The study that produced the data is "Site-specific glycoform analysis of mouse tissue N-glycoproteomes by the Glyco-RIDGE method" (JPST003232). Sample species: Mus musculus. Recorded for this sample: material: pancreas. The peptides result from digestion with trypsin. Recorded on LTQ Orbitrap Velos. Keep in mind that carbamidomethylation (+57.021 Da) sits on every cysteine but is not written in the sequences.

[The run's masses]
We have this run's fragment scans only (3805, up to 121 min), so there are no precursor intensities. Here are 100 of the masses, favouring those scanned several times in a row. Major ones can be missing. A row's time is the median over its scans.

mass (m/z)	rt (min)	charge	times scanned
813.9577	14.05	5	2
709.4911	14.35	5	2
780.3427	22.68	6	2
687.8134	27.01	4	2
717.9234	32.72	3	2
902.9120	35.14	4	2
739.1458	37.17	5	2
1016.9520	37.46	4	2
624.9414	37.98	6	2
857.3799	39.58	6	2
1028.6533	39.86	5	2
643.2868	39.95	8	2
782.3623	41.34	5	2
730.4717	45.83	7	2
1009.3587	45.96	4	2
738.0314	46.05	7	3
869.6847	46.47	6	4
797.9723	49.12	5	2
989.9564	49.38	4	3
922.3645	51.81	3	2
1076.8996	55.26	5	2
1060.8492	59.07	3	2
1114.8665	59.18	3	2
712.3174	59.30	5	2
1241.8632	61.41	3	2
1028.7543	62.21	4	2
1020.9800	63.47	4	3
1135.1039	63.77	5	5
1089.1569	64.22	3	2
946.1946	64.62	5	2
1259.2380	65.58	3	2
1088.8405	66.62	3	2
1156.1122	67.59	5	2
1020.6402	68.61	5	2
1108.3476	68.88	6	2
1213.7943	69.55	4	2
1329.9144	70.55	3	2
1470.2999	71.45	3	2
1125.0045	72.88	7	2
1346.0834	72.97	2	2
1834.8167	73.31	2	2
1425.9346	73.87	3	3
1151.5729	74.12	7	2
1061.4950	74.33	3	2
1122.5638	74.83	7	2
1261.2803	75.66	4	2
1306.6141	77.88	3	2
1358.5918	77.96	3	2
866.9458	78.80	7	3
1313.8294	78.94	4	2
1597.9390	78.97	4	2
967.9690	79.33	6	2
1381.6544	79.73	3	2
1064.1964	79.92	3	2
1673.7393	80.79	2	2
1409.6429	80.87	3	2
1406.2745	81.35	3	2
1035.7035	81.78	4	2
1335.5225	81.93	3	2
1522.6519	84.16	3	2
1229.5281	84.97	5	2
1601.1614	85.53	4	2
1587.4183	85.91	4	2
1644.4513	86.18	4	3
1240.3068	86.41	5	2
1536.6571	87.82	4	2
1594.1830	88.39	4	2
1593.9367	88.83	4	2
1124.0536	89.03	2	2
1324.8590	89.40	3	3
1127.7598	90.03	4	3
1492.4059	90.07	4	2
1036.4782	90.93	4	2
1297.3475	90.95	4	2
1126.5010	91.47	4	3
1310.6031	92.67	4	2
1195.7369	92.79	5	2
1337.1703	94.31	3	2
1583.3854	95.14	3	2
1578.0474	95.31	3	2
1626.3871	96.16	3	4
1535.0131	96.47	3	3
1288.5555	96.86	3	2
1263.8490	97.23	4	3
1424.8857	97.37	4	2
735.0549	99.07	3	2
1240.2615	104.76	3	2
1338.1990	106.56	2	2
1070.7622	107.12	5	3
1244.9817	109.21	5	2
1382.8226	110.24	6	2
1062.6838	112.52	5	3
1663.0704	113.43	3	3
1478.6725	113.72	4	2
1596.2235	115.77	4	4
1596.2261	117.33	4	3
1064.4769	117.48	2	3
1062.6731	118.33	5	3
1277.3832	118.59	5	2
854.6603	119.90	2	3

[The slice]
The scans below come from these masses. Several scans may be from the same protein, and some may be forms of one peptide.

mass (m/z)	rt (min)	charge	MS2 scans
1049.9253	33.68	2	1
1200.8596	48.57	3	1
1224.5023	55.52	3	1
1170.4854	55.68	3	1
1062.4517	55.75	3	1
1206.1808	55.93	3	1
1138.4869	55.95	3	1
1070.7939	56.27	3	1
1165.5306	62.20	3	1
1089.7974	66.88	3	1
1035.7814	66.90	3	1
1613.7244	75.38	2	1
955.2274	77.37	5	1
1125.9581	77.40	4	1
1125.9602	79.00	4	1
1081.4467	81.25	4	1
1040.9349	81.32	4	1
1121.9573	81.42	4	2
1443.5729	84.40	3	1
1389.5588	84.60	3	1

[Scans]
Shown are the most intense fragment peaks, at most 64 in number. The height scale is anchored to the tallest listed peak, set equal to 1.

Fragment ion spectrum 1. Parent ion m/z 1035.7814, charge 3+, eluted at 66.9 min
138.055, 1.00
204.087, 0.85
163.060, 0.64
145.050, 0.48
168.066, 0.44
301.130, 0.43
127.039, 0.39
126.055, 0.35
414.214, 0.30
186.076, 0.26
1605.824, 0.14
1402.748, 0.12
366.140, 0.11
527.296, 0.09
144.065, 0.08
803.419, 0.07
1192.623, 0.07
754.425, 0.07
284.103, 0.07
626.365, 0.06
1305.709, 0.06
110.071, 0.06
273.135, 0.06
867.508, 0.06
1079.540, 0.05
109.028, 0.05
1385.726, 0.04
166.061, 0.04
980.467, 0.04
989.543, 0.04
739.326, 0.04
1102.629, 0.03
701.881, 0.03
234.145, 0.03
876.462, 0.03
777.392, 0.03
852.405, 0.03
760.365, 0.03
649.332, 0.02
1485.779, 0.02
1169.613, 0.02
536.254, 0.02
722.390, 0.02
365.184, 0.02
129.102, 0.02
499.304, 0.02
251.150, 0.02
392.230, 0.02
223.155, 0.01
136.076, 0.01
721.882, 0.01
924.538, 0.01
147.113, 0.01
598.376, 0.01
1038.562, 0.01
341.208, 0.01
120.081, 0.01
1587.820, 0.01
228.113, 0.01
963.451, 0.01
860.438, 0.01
Assignment: YHIIVQLGN(HexNAc2Hex8)MSK
ID confidence: high
Source protein: Sortilin-related receptor (Sorl1, O88307)
Peaks accounted for: 147.113 (y1); 234.145 (y2); 365.184 (y3); 536.254 (y5); 649.332 (y6); 777.392 (y7); 876.462 (y8); 989.543 (y9); 1102.629 (y10); 301.130 (b2); 414.214 (b3); 527.296 (b4); 626.365 (b5); 754.425 (b6); 867.508 (b7); 924.538 (b8); 1169.613 (b10); 129.102 (y1-18); 760.365 (y7-17); 273.135 (a2); 499.304 (a4); 138.055 (HexNAc fragment); 144.065 (HexNAc fragment); 168.066 (HexNAc-2H2O); 186.076 (HexNAc-H2O); 204.087 (HexNAc); 366.140 (HexHexNAc); 701.881 (Y0^2+); 803.419 (Y1^2+); 1402.748 (Y0); 1605.824 (Y1); 223.155 (int(HI-28)); 251.150 (int(HI)); 110.071 (imm. H); 136.076 (imm. Y)

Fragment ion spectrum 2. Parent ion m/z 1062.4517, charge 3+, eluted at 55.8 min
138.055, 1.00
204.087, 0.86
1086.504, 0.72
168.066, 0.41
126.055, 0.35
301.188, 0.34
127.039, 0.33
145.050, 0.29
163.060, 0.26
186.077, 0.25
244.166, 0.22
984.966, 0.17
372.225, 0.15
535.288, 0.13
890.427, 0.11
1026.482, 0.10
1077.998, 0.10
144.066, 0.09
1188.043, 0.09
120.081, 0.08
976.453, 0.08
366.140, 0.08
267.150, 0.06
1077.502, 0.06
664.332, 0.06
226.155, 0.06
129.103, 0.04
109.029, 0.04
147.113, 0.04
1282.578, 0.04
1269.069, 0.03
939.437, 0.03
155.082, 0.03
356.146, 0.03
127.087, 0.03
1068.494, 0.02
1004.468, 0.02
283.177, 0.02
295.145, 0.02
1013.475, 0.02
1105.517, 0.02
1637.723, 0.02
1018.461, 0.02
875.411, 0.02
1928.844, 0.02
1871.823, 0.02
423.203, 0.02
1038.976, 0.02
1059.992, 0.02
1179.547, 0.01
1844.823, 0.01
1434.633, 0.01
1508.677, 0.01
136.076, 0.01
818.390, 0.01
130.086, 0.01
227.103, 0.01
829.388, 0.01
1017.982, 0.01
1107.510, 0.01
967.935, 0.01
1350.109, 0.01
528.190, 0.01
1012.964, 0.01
Assignment: FFQNGN(HexNAc2Hex5)RTNPEEYAGPK
ID confidence: high
Source protein: Protein disulfide-isomerase A2 (Pdia2, D3Z6P0)
Peaks accounted for: 147.113 (y1); 244.166 (y2); 301.188 (y3); 372.225 (y4); 535.288 (y5); 664.332 (y6); 890.427 (y8); 1004.468 (y9); 1105.517 (y10); 295.145 (b2); 423.203 (b3); 1434.633 (b12); 129.103 (y1-18); 130.086 (y1-17); 226.155 (y2-18); 283.177 (y3-18); 829.388 (y15-17^2+); 267.150 (a2); 138.055 (HexNAc fragment); 144.066 (HexNAc fragment); 168.066 (HexNAc-2H2O); 186.077 (HexNAc-H2O); 204.087 (HexNAc); 366.140 (HexHexNAc); 528.190 (Hex2HexNAc); 984.966 (Y0^2+); 1086.504 (Y1^2+); 1188.043 (Y2^2+); 1269.069 (Y3^2+); 1350.109 (Y4^2+); 127.087 (int(GP-28)); 155.082 (int(GP)); 227.103 (int(PE)); 356.146 (int(PEE)); 120.081 (imm. F); 136.076 (imm. Y)

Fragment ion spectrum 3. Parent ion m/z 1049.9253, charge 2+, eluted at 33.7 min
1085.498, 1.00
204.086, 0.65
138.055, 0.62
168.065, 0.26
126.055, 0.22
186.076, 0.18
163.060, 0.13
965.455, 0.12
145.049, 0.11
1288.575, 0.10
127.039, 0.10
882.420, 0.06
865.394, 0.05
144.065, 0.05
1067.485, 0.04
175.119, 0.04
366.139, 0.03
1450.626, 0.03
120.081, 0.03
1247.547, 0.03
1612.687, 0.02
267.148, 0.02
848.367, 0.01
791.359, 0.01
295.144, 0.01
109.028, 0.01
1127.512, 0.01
Assignment: FFQNGN(HexNAc2Hex5)R
ID confidence: high
Source protein: Protein disulfide-isomerase A2 (Pdia2, D3Z6P0)
Peaks accounted for: 175.119 (y1); 295.144 (b2); 267.148 (a2); 138.055 (HexNAc fragment); 144.065 (HexNAc fragment); 168.065 (HexNAc-2H2O); 186.076 (HexNAc-H2O); 204.086 (HexNAc); 366.139 (HexHexNAc); 882.420 (Y0); 1085.498 (Y1); 1288.575 (Y2); 1450.626 (Y3); 1612.687 (Y4); 120.081 (imm. F)

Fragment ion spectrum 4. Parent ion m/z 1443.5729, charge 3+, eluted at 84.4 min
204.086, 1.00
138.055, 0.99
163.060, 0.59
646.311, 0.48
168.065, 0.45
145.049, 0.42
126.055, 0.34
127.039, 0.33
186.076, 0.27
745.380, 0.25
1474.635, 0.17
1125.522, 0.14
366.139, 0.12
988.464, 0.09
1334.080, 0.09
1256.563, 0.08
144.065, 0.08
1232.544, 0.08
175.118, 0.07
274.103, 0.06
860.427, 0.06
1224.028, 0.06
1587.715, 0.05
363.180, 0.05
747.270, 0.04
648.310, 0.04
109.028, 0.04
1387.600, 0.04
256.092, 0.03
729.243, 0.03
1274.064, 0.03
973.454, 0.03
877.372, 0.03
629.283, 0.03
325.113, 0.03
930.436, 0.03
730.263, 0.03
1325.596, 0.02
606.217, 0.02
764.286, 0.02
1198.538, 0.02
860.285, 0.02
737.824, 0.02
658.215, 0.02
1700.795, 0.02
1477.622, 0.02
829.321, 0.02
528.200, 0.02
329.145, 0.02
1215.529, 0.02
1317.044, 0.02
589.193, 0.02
Assignment: ASDMN(HexNAc2Hex9)SSALISMMHQDVPWGMR
ID confidence: high
Source protein: Lactase/phlorizin hydrolase (Lct, F8VPT3)
Peaks accounted for: 175.118 (y1); 363.180 (y3); 646.311 (y5); 745.380 (y6); 988.464 (y8); 1125.522 (y9); 1256.563 (y10); 1387.600 (y11); 1474.635 (y12); 737.824 (y12^2+); 1587.715 (y13); 1700.795 (y14); 973.454 (y17^2+); 274.103 (b3); 606.217 (b6); 764.286 (b8); 877.372 (b9); 629.283 (y5-17); 256.092 (b3-18); 589.193 (b6-17); 138.055 (HexNAc fragment); 144.065 (HexNAc fragment); 168.065 (HexNAc-2H2O); 186.076 (HexNAc-H2O); 204.086 (HexNAc); 366.139 (HexHexNAc); 1232.544 (Y0^2+); 1334.080 (Y1^2+)

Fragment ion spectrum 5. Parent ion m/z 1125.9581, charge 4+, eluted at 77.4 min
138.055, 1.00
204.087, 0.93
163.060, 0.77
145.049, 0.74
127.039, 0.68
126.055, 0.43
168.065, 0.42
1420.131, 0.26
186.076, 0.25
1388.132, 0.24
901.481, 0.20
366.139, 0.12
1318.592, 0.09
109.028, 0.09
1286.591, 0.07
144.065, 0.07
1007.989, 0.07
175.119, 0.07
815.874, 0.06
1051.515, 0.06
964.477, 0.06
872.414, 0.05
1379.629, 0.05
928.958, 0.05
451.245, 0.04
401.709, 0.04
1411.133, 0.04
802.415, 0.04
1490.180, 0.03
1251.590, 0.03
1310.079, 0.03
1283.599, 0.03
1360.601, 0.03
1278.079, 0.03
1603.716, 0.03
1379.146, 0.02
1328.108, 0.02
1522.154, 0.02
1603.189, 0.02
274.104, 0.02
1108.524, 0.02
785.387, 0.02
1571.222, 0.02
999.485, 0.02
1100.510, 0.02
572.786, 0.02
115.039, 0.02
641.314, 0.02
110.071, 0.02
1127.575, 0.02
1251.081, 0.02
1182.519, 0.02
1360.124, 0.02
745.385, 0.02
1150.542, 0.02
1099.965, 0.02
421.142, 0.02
Assignment: ASDM(ox)N(HexNAc2Hex9)SSALISMMHQDVPWGMRR
ID confidence: high
Source protein: Lactase/phlorizin hydrolase (Lct, F8VPT3)
Peaks accounted for: 175.119 (y1); 802.415 (y6); 401.709 (y6^2+); 901.481 (y7); 451.245 (y7^2+); 572.786 (y9^2+); 641.314 (y10^2+); 815.874 (y13^2+); 872.414 (y14^2+); 928.958 (y15^2+); 964.477 (y16^2+); 1007.989 (y17^2+); 1051.515 (y18^2+); 1108.524 (y19^2+); 274.104 (b3); 421.142 (b4); 785.387 (y6-17); 999.485 (y8-17); 138.055 (HexNAc fragment); 144.065 (HexNAc fragment); 168.065 (HexNAc-2H2O); 186.076 (HexNAc-H2O); 204.087 (HexNAc); 366.139 (HexHexNAc); 1318.592 (Y0^2+); 1420.131 (Y1^2+); 110.071 (imm. H)

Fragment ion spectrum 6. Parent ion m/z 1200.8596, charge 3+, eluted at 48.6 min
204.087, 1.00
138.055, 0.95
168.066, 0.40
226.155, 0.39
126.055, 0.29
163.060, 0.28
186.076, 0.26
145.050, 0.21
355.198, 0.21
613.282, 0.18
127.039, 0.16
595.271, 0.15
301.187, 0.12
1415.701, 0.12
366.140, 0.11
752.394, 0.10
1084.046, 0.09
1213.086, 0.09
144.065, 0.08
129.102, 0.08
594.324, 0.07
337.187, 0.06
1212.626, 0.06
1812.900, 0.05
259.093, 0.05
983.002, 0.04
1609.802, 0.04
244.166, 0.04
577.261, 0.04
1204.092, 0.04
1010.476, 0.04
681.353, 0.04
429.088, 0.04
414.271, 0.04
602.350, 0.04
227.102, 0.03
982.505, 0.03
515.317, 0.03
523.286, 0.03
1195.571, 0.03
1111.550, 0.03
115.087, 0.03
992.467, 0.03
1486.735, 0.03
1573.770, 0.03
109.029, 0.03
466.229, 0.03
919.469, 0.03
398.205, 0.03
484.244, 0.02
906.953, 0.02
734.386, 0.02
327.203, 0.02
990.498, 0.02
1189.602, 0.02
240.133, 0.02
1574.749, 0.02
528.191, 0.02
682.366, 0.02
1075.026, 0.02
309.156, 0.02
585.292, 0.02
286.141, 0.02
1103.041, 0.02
Assignment: EEPKEPAASAPEAQAN(HexNAc2Hex6)STLGPK
ID confidence: high
Source protein: Protein disulfide-isomerase A2 (Pdia2, D3Z6P0)
Peaks accounted for: 244.166 (y2); 301.187 (y3); 414.271 (y4); 515.317 (y5); 602.350 (y6); 1212.626 (y12); 1609.802 (y17); 982.505 (y20^2+); 259.093 (b2); 484.244 (b4); 613.282 (b5); 1010.476 (b10); 129.102 (y1-18); 226.155 (y2-18); 466.229 (b4-18); 595.271 (b5-18); 992.467 (b10-18); 138.055 (HexNAc fragment); 144.065 (HexNAc fragment); 168.066 (HexNAc-2H2O); 186.076 (HexNAc-H2O); 204.087 (HexNAc); 366.140 (HexHexNAc); 528.191 (Hex2HexNAc); 1111.550 (Y0^2+); 1213.086 (Y1^2+); 227.102 (int(EP)); 240.133 (int(PAA)); 337.187 (int(EPK-18)); 355.198 (int(EPK)); 398.205 (int(PAASA)); 523.286 (int(PKEPA)); 594.324 (int(PKEPAA)); 983.002 (y20^2+ M+1)

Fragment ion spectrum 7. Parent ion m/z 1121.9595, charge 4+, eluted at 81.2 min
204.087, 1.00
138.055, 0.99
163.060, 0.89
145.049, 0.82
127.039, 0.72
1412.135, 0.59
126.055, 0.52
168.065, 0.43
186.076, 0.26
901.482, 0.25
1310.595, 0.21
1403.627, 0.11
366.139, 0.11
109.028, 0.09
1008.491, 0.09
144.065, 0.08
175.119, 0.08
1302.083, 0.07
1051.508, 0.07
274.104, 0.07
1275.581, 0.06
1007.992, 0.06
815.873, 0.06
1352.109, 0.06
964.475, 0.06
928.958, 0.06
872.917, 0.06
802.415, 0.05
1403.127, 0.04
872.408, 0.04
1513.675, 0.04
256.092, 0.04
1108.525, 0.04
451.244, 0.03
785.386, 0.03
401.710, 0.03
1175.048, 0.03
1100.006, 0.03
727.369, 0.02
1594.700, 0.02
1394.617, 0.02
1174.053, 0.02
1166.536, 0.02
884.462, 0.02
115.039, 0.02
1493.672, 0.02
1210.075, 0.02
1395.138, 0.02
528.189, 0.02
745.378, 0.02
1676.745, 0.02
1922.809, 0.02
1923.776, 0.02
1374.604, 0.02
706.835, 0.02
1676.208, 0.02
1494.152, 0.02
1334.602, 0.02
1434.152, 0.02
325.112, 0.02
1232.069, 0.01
Assignment: ASDMN(HexNAc2Hex9)SSALISMMHQDVPWGMRR
ID confidence: high
Source protein: Lactase/phlorizin hydrolase (Lct, F8VPT3)
Peaks accounted for: 175.119 (y1); 802.415 (y6); 401.710 (y6^2+); 901.482 (y7); 451.244 (y7^2+); 706.835 (y11^2+); 815.873 (y13^2+); 872.408 (y14^2+); 928.958 (y15^2+); 964.475 (y16^2+); 1007.992 (y17^2+); 1051.508 (y18^2+); 1108.525 (y19^2+); 1174.053 (y20^2+); 274.104 (b3); 785.386 (y6-17); 884.462 (y7-17); 1100.006 (y19-17^2+); 256.092 (b3-18); 138.055 (HexNAc fragment); 144.065 (HexNAc fragment); 168.065 (HexNAc-2H2O); 186.076 (HexNAc-H2O); 204.087 (HexNAc); 366.139 (HexHexNAc); 528.189 (Hex2HexNAc); 1310.595 (Y0^2+); 1412.135 (Y1^2+); 1513.675 (Y2^2+); 1594.700 (Y3^2+); 872.917 (y14^2+ M+1); 1008.491 (y17^2+ M+1)

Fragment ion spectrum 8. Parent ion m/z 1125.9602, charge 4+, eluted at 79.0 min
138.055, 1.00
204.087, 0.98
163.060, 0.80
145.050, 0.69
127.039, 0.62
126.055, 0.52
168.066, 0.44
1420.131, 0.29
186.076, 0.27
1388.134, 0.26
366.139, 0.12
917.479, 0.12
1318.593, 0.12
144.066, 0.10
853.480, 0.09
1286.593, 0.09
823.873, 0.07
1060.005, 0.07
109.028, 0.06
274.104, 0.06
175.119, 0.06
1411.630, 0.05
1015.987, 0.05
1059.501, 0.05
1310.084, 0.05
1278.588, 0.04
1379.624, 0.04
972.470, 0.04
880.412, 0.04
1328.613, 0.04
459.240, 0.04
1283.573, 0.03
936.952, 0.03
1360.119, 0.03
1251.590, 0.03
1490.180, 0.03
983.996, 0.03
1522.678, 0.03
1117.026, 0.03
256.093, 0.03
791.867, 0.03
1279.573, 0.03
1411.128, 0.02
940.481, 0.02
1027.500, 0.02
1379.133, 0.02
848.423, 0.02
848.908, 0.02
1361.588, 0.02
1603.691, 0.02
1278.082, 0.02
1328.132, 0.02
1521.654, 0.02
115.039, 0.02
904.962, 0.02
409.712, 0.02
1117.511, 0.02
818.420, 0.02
Assignment: ASDMN(HexNAc2Hex9)SSALISMMHQDVPWGM(ox)RR
ID confidence: high
Source protein: Lactase/phlorizin hydrolase (Lct, F8VPT3)
Peaks accounted for: 175.119 (y1); 818.420 (y6); 409.712 (y6^2+); 917.479 (y7); 459.240 (y7^2+); 823.873 (y13^2+); 880.412 (y14^2+); 936.952 (y15^2+); 972.470 (y16^2+); 1015.987 (y17^2+); 1059.501 (y18^2+); 274.104 (b3); 853.480 (y7-64); 1411.630 (y11-17); 791.867 (y13-64^2+); 904.962 (y15-64^2+); 983.996 (y17-64^2+); 1027.500 (y18-64^2+); 256.093 (b3-18); 138.055 (HexNAc fragment); 144.066 (HexNAc fragment); 168.066 (HexNAc-2H2O); 186.076 (HexNAc-H2O); 204.087 (HexNAc); 366.139 (HexHexNAc); 1318.593 (Y0^2+); 1420.131 (Y1^2+); 1521.654 (Y2^2+); 1060.005 (y18^2+ M+1)

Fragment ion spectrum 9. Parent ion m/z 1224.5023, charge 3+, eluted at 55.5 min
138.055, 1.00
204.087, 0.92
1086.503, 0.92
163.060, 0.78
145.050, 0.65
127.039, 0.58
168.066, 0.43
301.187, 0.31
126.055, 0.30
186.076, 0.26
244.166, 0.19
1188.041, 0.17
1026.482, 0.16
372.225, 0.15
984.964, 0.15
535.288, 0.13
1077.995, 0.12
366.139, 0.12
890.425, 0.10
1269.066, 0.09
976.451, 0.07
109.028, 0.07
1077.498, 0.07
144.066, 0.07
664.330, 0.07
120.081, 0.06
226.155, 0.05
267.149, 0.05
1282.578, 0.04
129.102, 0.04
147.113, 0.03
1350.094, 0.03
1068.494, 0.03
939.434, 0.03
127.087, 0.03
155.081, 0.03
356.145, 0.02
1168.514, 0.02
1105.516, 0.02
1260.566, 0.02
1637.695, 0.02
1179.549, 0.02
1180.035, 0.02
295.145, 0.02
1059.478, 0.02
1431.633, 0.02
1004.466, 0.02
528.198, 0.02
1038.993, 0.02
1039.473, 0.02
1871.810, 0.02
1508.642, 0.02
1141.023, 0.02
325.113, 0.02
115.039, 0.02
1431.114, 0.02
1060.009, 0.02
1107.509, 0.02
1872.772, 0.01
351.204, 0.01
Assignment: FFQNGN(HexNAc2Hex8)RTNPEEYAGPK
ID confidence: high
Source protein: Protein disulfide-isomerase A2 (Pdia2, D3Z6P0)
Peaks accounted for: 147.113 (y1); 244.166 (y2); 301.187 (y3); 372.225 (y4); 535.288 (y5); 664.330 (y6); 890.425 (y8); 1004.466 (y9); 1105.516 (y10); 295.145 (b2); 129.102 (y1-18); 226.155 (y2-18); 267.149 (a2); 138.055 (HexNAc fragment); 144.066 (HexNAc fragment); 168.066 (HexNAc-2H2O); 186.076 (HexNAc-H2O); 204.087 (HexNAc); 366.139 (HexHexNAc); 528.198 (Hex2HexNAc); 984.964 (Y0^2+); 1086.503 (Y1^2+); 1188.041 (Y2^2+); 1269.066 (Y3^2+); 1350.094 (Y4^2+); 1431.114 (Y5^2+); 127.087 (int(GP-28)); 155.081 (int(GP)); 356.145 (int(PEE)); 120.081 (imm. F)

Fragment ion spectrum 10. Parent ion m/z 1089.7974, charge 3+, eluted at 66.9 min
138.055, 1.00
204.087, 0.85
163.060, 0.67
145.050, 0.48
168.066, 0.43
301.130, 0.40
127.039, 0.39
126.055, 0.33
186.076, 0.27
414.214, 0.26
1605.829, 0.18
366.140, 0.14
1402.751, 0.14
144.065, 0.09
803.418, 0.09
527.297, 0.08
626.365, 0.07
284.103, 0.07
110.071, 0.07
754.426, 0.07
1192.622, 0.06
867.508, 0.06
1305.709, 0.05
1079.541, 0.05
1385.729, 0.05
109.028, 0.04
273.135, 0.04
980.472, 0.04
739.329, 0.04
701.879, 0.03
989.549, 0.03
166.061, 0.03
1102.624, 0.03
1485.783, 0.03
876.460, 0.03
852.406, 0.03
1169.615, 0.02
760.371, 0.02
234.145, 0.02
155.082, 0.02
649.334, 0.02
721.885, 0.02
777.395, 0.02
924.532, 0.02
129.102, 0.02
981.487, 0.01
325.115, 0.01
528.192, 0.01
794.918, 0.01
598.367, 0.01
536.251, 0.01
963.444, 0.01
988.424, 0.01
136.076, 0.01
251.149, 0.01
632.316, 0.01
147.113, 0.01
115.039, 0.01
Assignment: YHIIVQLGNMSK with an N-glycan of about 1865 Da, composition not settled
ID confidence: high
Source protein: Sortilin-related receptor (Sorl1, O88307)
Peaks accounted for: 147.113 (y1); 234.145 (y2); 536.251 (y5); 649.334 (y6); 777.395 (y7); 876.460 (y8); 989.549 (y9); 1102.624 (y10); 301.130 (b2); 414.214 (b3); 527.297 (b4); 626.365 (b5); 754.426 (b6); 867.508 (b7); 924.532 (b8); 1169.615 (b10); 129.102 (y1-18); 760.371 (y7-17); 273.135 (a2); 138.055 (HexNAc fragment); 144.065 (HexNAc fragment); 168.066 (HexNAc-2H2O); 186.076 (HexNAc-H2O); 204.087 (HexNAc); 366.140 (HexHexNAc); 528.192 (Hex2HexNAc); 701.879 (Y0^2+); 803.418 (Y1^2+); 1402.751 (Y0); 1605.829 (Y1); 251.149 (int(HI)); 110.071 (imm. H); 136.076 (imm. Y)

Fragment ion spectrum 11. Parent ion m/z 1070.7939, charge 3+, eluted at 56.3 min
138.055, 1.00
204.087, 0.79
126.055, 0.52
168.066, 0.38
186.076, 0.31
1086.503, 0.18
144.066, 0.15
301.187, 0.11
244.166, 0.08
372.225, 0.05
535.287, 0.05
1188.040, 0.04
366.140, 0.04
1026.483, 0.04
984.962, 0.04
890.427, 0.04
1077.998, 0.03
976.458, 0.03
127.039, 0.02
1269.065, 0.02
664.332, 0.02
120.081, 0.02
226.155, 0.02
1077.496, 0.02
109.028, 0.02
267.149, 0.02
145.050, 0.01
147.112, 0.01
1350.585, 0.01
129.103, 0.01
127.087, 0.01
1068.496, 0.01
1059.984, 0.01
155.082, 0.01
Assignment: FFQNGNRTNPEEYAGPK plus an N-glycan near 1241 Da; its composition is open
ID confidence: high
Source protein: Protein disulfide-isomerase A2 (Pdia2, D3Z6P0)
Peaks accounted for: 147.112 (y1); 244.166 (y2); 301.187 (y3); 372.225 (y4); 535.287 (y5); 664.332 (y6); 890.427 (y8); 129.103 (y1-18); 226.155 (y2-18); 267.149 (a2); 138.055 (HexNAc fragment); 144.066 (HexNAc fragment); 168.066 (HexNAc-2H2O); 186.076 (HexNAc-H2O); 204.087 (HexNAc); 366.140 (HexHexNAc); 984.962 (Y0^2+); 1086.503 (Y1^2+); 1188.040 (Y2^2+); 1269.065 (Y3^2+); 127.087 (int(GP-28)); 155.082 (int(GP)); 120.081 (imm. F)

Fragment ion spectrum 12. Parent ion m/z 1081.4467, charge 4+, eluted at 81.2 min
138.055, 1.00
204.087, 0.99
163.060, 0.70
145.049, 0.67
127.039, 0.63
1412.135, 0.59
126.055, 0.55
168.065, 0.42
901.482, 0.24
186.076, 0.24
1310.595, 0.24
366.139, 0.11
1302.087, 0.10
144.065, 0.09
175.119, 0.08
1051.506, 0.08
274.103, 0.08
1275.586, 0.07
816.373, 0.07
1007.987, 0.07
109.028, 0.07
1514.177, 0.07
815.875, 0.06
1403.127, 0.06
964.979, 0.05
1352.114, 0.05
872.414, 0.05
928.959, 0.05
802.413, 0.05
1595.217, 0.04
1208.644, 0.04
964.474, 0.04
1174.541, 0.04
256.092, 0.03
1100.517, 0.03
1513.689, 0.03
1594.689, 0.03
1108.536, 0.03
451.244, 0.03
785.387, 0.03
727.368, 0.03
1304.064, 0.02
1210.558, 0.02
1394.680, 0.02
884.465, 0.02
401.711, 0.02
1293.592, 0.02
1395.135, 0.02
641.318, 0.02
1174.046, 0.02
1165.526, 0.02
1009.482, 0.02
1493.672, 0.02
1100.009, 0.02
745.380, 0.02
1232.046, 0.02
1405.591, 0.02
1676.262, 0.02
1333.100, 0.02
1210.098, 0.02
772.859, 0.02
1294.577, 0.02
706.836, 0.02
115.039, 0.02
Assignment: ASDMN(HexNAc2Hex8)SSALISMMHQDVPWGMRR
ID confidence: high
Source protein: Lactase/phlorizin hydrolase (Lct, F8VPT3)
Peaks accounted for: 175.119 (y1); 802.413 (y6); 401.711 (y6^2+); 901.482 (y7); 451.244 (y7^2+); 641.318 (y10^2+); 706.836 (y11^2+); 815.875 (y13^2+); 872.414 (y14^2+); 928.959 (y15^2+); 964.474 (y16^2+); 1007.987 (y17^2+); 1051.506 (y18^2+); 1108.536 (y19^2+); 1174.046 (y20^2+); 274.103 (b3); 785.387 (y6-17); 1100.009 (y19-17^2+); 1165.526 (y20-17^2+); 256.092 (b3-18); 138.055 (HexNAc fragment); 144.065 (HexNAc fragment); 168.065 (HexNAc-2H2O); 186.076 (HexNAc-H2O); 204.087 (HexNAc); 366.139 (HexHexNAc); 1310.595 (Y0^2+); 1412.135 (Y1^2+); 1594.689 (Y3^2+); 816.373 (y13^2+ M+1); 964.979 (y16^2+ M+1); 1100.517 (y19-17^2+ M+1); 1174.541 (y20^2+ M+1)

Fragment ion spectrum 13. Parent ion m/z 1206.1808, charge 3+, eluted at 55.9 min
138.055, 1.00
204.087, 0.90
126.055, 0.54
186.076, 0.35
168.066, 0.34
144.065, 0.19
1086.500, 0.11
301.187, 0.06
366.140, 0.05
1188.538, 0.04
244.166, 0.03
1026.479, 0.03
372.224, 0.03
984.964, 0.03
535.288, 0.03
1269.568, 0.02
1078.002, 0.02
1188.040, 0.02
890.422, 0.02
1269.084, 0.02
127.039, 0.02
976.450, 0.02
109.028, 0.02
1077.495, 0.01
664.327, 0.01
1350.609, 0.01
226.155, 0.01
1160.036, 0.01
Assignment: FFQNGNRTNPEEYAGPK carrying about 1648 Da of N-glycan of unsettled composition
ID confidence: high
Source protein: Protein disulfide-isomerase A2 (Pdia2, D3Z6P0)
Peaks accounted for: 244.166 (y2); 301.187 (y3); 372.224 (y4); 535.288 (y5); 664.327 (y6); 890.422 (y8); 226.155 (y2-18); 138.055 (HexNAc fragment); 144.065 (HexNAc fragment); 168.066 (HexNAc-2H2O); 186.076 (HexNAc-H2O); 204.087 (HexNAc); 366.140 (HexHexNAc); 984.964 (Y0^2+); 1086.500 (Y1^2+); 1188.040 (Y2^2+); 1188.538 (Y2^2+ M+1)

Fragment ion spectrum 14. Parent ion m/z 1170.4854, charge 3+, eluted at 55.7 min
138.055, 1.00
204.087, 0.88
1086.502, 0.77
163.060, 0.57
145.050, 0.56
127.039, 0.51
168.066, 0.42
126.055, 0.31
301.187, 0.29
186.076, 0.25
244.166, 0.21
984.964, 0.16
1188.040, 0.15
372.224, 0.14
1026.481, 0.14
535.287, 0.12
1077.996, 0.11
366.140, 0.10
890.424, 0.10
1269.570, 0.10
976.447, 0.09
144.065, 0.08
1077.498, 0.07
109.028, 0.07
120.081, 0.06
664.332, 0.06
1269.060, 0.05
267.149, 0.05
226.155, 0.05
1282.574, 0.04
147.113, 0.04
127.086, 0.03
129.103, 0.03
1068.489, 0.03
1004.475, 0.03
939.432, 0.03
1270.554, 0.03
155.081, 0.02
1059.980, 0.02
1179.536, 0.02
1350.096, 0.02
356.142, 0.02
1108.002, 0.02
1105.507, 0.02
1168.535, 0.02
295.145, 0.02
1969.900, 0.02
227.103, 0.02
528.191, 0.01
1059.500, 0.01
Assignment: FFQNGN(HexNAc2Hex7)RTNPEEYAGPK
ID confidence: high
Source protein: Protein disulfide-isomerase A2 (Pdia2, D3Z6P0)
Peaks accounted for: 147.113 (y1); 244.166 (y2); 301.187 (y3); 372.224 (y4); 535.287 (y5); 664.332 (y6); 890.424 (y8); 1004.475 (y9); 1105.507 (y10); 295.145 (b2); 129.103 (y1-18); 226.155 (y2-18); 267.149 (a2); 138.055 (HexNAc fragment); 144.065 (HexNAc fragment); 168.066 (HexNAc-2H2O); 186.076 (HexNAc-H2O); 204.087 (HexNAc); 366.140 (HexHexNAc); 528.191 (Hex2HexNAc); 984.964 (Y0^2+); 1086.502 (Y1^2+); 1188.040 (Y2^2+); 1269.060 (Y3^2+); 1350.096 (Y4^2+); 127.086 (int(GP-28)); 155.081 (int(GP)); 227.103 (int(PE)); 356.142 (int(PEE)); 120.081 (imm. F); 1269.570 (Y3^2+ M+1)

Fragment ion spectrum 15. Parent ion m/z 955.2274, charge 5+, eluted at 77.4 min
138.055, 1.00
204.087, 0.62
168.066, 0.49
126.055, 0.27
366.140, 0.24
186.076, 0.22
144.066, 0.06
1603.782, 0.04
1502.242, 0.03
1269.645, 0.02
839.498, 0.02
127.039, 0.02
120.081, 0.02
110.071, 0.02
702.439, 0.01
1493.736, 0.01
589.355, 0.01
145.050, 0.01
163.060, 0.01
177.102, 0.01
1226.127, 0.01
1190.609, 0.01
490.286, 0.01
Assignment: GFNFSAETVARPGGEVNMYHHLVETLK carrying about 1769 Da of N-glycan of unsettled composition
ID confidence: high
Source protein: Glutathione hydrolase 5 proenzyme (Ggt5, Q9Z2A9)
Peaks accounted for: 490.286 (y4); 589.355 (y5); 702.439 (y6); 839.498 (y7); 1190.609 (y21^2+); 1226.127 (y22^2+); 1269.645 (y23^2+); 177.102 (a2); 138.055 (HexNAc fragment); 144.066 (HexNAc fragment); 168.066 (HexNAc-2H2O); 186.076 (HexNAc-H2O); 204.087 (HexNAc); 366.140 (HexHexNAc); 1502.242 (Y0^2+); 1603.782 (Y1^2+); 110.071 (imm. H); 120.081 (imm. F)

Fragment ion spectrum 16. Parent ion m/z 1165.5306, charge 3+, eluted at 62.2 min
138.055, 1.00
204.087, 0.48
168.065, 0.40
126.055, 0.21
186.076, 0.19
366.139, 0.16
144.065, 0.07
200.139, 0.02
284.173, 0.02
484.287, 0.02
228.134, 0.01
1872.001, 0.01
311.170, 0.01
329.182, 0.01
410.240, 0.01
Assignment: unidentified

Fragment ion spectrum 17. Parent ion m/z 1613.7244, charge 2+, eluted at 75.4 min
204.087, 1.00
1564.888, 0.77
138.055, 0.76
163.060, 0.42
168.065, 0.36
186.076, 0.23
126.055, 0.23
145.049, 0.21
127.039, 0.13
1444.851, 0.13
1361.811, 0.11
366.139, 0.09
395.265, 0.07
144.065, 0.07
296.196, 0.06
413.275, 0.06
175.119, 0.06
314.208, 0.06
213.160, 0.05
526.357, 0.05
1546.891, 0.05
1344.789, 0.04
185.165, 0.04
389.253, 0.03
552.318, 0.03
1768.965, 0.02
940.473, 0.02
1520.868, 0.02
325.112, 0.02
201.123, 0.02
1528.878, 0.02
Assignment: VITVLVAN(HexNAc2Hex9)YTLR
ID confidence: high
Source protein: Mucin-2 (Fcgbp, E9Q9C6)
Peaks accounted for: 175.119 (y1); 389.253 (y3); 552.318 (y4); 213.160 (b2); 314.208 (b3); 413.275 (b4); 526.357 (b5); 296.196 (b3-18); 395.265 (b4-18); 185.165 (a2); 138.055 (HexNAc fragment); 144.065 (HexNAc fragment); 168.065 (HexNAc-2H2O); 186.076 (HexNAc-H2O); 204.087 (HexNAc); 366.139 (HexHexNAc); 1361.811 (Y0); 1564.888 (Y1); 201.123 (int(TV))

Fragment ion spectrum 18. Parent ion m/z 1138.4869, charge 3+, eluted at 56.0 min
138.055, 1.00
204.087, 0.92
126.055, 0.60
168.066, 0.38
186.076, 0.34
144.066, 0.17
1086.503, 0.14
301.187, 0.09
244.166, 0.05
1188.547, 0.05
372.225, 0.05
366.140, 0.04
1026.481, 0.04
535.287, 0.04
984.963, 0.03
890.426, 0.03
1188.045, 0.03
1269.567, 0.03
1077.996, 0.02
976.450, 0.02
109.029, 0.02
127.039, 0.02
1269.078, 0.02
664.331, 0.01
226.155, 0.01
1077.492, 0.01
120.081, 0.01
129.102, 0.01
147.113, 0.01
Assignment: FFQNGNRTNPEEYAGPK with an N-glycan of about 1445 Da, composition not settled
ID confidence: high
Source protein: Protein disulfide-isomerase A2 (Pdia2, D3Z6P0)
Peaks accounted for: 147.113 (y1); 244.166 (y2); 301.187 (y3); 372.225 (y4); 535.287 (y5); 664.331 (y6); 890.426 (y8); 129.102 (y1-18); 226.155 (y2-18); 138.055 (HexNAc fragment); 144.066 (HexNAc fragment); 168.066 (HexNAc-2H2O); 186.076 (HexNAc-H2O); 204.087 (HexNAc); 366.140 (HexHexNAc); 984.963 (Y0^2+); 1086.503 (Y1^2+); 1188.045 (Y2^2+); 1269.078 (Y3^2+); 120.081 (imm. F); 1188.547 (Y2^2+ M+1)

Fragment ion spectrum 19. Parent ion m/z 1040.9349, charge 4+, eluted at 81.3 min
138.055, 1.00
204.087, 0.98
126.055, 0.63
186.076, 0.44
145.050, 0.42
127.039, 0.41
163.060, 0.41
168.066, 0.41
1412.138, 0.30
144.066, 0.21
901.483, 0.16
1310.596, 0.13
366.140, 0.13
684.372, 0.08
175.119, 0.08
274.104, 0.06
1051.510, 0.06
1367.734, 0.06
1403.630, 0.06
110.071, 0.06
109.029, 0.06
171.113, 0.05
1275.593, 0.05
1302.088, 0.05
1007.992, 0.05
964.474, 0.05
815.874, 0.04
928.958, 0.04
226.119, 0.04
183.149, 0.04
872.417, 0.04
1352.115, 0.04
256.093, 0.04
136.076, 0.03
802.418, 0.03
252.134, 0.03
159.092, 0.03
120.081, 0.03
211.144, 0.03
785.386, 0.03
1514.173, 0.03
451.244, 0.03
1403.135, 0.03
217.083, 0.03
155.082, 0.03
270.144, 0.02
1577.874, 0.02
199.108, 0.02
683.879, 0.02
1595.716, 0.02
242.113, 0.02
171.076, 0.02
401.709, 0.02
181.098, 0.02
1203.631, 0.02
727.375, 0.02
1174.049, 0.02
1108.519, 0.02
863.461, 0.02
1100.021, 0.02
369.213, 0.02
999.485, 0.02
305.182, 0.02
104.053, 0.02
Assignment: ASDMN(HexNAc2Hex7)SSALISMMHQDVPWGMRR
ID confidence: high
Source protein: Lactase/phlorizin hydrolase (Lct, F8VPT3)
Peaks accounted for: 175.119 (y1); 802.418 (y6); 401.709 (y6^2+); 901.483 (y7); 451.244 (y7^2+); 815.874 (y13^2+); 872.417 (y14^2+); 928.958 (y15^2+); 964.474 (y16^2+); 1007.992 (y17^2+); 1051.510 (y18^2+); 1108.519 (y19^2+); 1174.049 (y20^2+); 274.104 (b3); 785.386 (y6-17); 999.485 (y8-17); 1100.021 (y19-17^2+); 256.093 (b3-18); 138.055 (HexNAc fragment); 144.066 (HexNAc fragment); 168.066 (HexNAc-2H2O); 186.076 (HexNAc-H2O); 204.087 (HexNAc); 366.140 (HexHexNAc); 1310.596 (Y0^2+); 1412.138 (Y1^2+); 104.053 (imm. M); 110.071 (imm. H); 159.092 (imm. W)

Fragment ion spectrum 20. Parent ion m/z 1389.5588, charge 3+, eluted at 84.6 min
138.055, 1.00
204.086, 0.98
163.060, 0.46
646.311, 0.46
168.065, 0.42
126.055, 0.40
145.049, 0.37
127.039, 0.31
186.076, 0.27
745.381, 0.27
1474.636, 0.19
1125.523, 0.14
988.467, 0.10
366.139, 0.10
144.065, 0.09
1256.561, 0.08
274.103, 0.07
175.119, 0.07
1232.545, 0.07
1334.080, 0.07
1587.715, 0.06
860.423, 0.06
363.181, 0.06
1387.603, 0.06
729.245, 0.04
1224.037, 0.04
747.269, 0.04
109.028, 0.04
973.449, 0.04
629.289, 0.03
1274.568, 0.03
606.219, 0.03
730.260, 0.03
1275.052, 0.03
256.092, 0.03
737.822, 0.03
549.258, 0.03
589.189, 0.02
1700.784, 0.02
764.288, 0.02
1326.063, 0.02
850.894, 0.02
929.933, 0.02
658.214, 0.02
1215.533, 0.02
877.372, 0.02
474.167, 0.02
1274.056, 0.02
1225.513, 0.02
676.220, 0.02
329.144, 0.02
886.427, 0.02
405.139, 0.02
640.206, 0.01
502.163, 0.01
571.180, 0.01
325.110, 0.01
Assignment: ASDMN(HexNAc2Hex8)SSALISMMHQDVPWGMR
ID confidence: high
Source protein: Lactase/phlorizin hydrolase (Lct, F8VPT3)
Peaks accounted for: 175.119 (y1); 363.181 (y3); 549.258 (y4); 646.311 (y5); 745.381 (y6); 988.467 (y8); 1125.523 (y9); 1256.561 (y10); 1387.603 (y11); 1474.636 (y12); 737.822 (y12^2+); 1587.715 (y13); 1700.784 (y14); 850.894 (y14^2+); 886.427 (y15^2+); 929.933 (y16^2+); 973.449 (y17^2+); 274.103 (b3); 405.139 (b4); 606.219 (b6); 764.288 (b8); 877.372 (b9); 629.289 (y5-17); 256.092 (b3-18); 502.163 (b5-17); 589.189 (b6-17); 676.220 (b7-17); 747.269 (b8-17); 138.055 (HexNAc fragment); 144.065 (HexNAc fragment); 168.065 (HexNAc-2H2O); 186.076 (HexNAc-H2O); 204.086 (HexNAc); 366.139 (HexHexNAc); 1232.545 (Y0^2+); 1334.080 (Y1^2+)

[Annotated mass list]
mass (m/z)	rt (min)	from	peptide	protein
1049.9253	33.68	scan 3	FFQNGN(HexNAc2Hex5)R	Pdia2
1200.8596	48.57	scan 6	EEPKEPAASAPEAQAN(HexNAc2Hex6)STLGPK	Pdia2
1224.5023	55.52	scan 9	FFQNGN(HexNAc2Hex8)RTNPEEYAGPK	Pdia2
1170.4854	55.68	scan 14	FFQNGN(HexNAc2Hex7)RTNPEEYAGPK	Pdia2
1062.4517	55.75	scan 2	FFQNGN(HexNAc2Hex5)RTNPEEYAGPK	Pdia2
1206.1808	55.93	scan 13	FFQNGNRTNPEEYAGPK carrying about 1648 Da of N-glycan of unsettled composition	Pdia2
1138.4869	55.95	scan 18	FFQNGNRTNPEEYAGPK carrying about 1445 Da of N-glycan of unsettled composition	Pdia2
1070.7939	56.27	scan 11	FFQNGNRTNPEEYAGPK, glycosylated (about 1241 Da of glycan, composition uncertain)	Pdia2
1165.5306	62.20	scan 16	not assigned	-
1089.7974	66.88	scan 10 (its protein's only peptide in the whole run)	YHIIVQLGNMSK plus an N-glycan near 1865 Da; its composition is open	Sorl1 (rests on one peptide)
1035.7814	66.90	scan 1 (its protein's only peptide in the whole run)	YHIIVQLGN(HexNAc2Hex8)MSK	Sorl1 (rests on one peptide)
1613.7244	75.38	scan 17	VITVLVAN(HexNAc2Hex9)YTLR	Fcgbp
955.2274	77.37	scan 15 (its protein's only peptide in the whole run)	GFNFSAETVARPGGEVNMYHHLVETLK, glycosylated (about 1769 Da of glycan, composition uncertain)	Ggt5 (rests on one peptide)
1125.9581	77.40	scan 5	ASDM(ox)N(HexNAc2Hex9)SSALISMMHQDVPWGMRR	Lct
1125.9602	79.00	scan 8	ASDMN(HexNAc2Hex9)SSALISMMHQDVPWGM(ox)RR	Lct
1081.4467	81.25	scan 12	ASDMN(HexNAc2Hex8)SSALISMMHQDVPWGMRR	Lct
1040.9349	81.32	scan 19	ASDMN(HexNAc2Hex7)SSALISMMHQDVPWGMRR	Lct
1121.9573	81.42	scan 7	ASDMN(HexNAc2Hex9)SSALISMMHQDVPWGMRR	Lct
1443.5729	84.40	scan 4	ASDMN(HexNAc2Hex9)SSALISMMHQDVPWGMR	Lct
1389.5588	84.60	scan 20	ASDMN(HexNAc2Hex8)SSALISMMHQDVPWGMR	Lct

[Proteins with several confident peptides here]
- Scans 2, 3, 6, 9, 11, 13, 14 and 18: 3 peptides of Protein disulfide-isomerase A2 (Pdia2, D3Z6P0). These scans cover residues 125-141 and 503-524 of its 527 residues.
- Scans 4, 5, 7, 8, 12, 19 and 20: 2 peptides of Lactase/phlorizin hydrolase (Lct, F8VPT3). These scans cover residues 1237-1259 of its 1931 residues.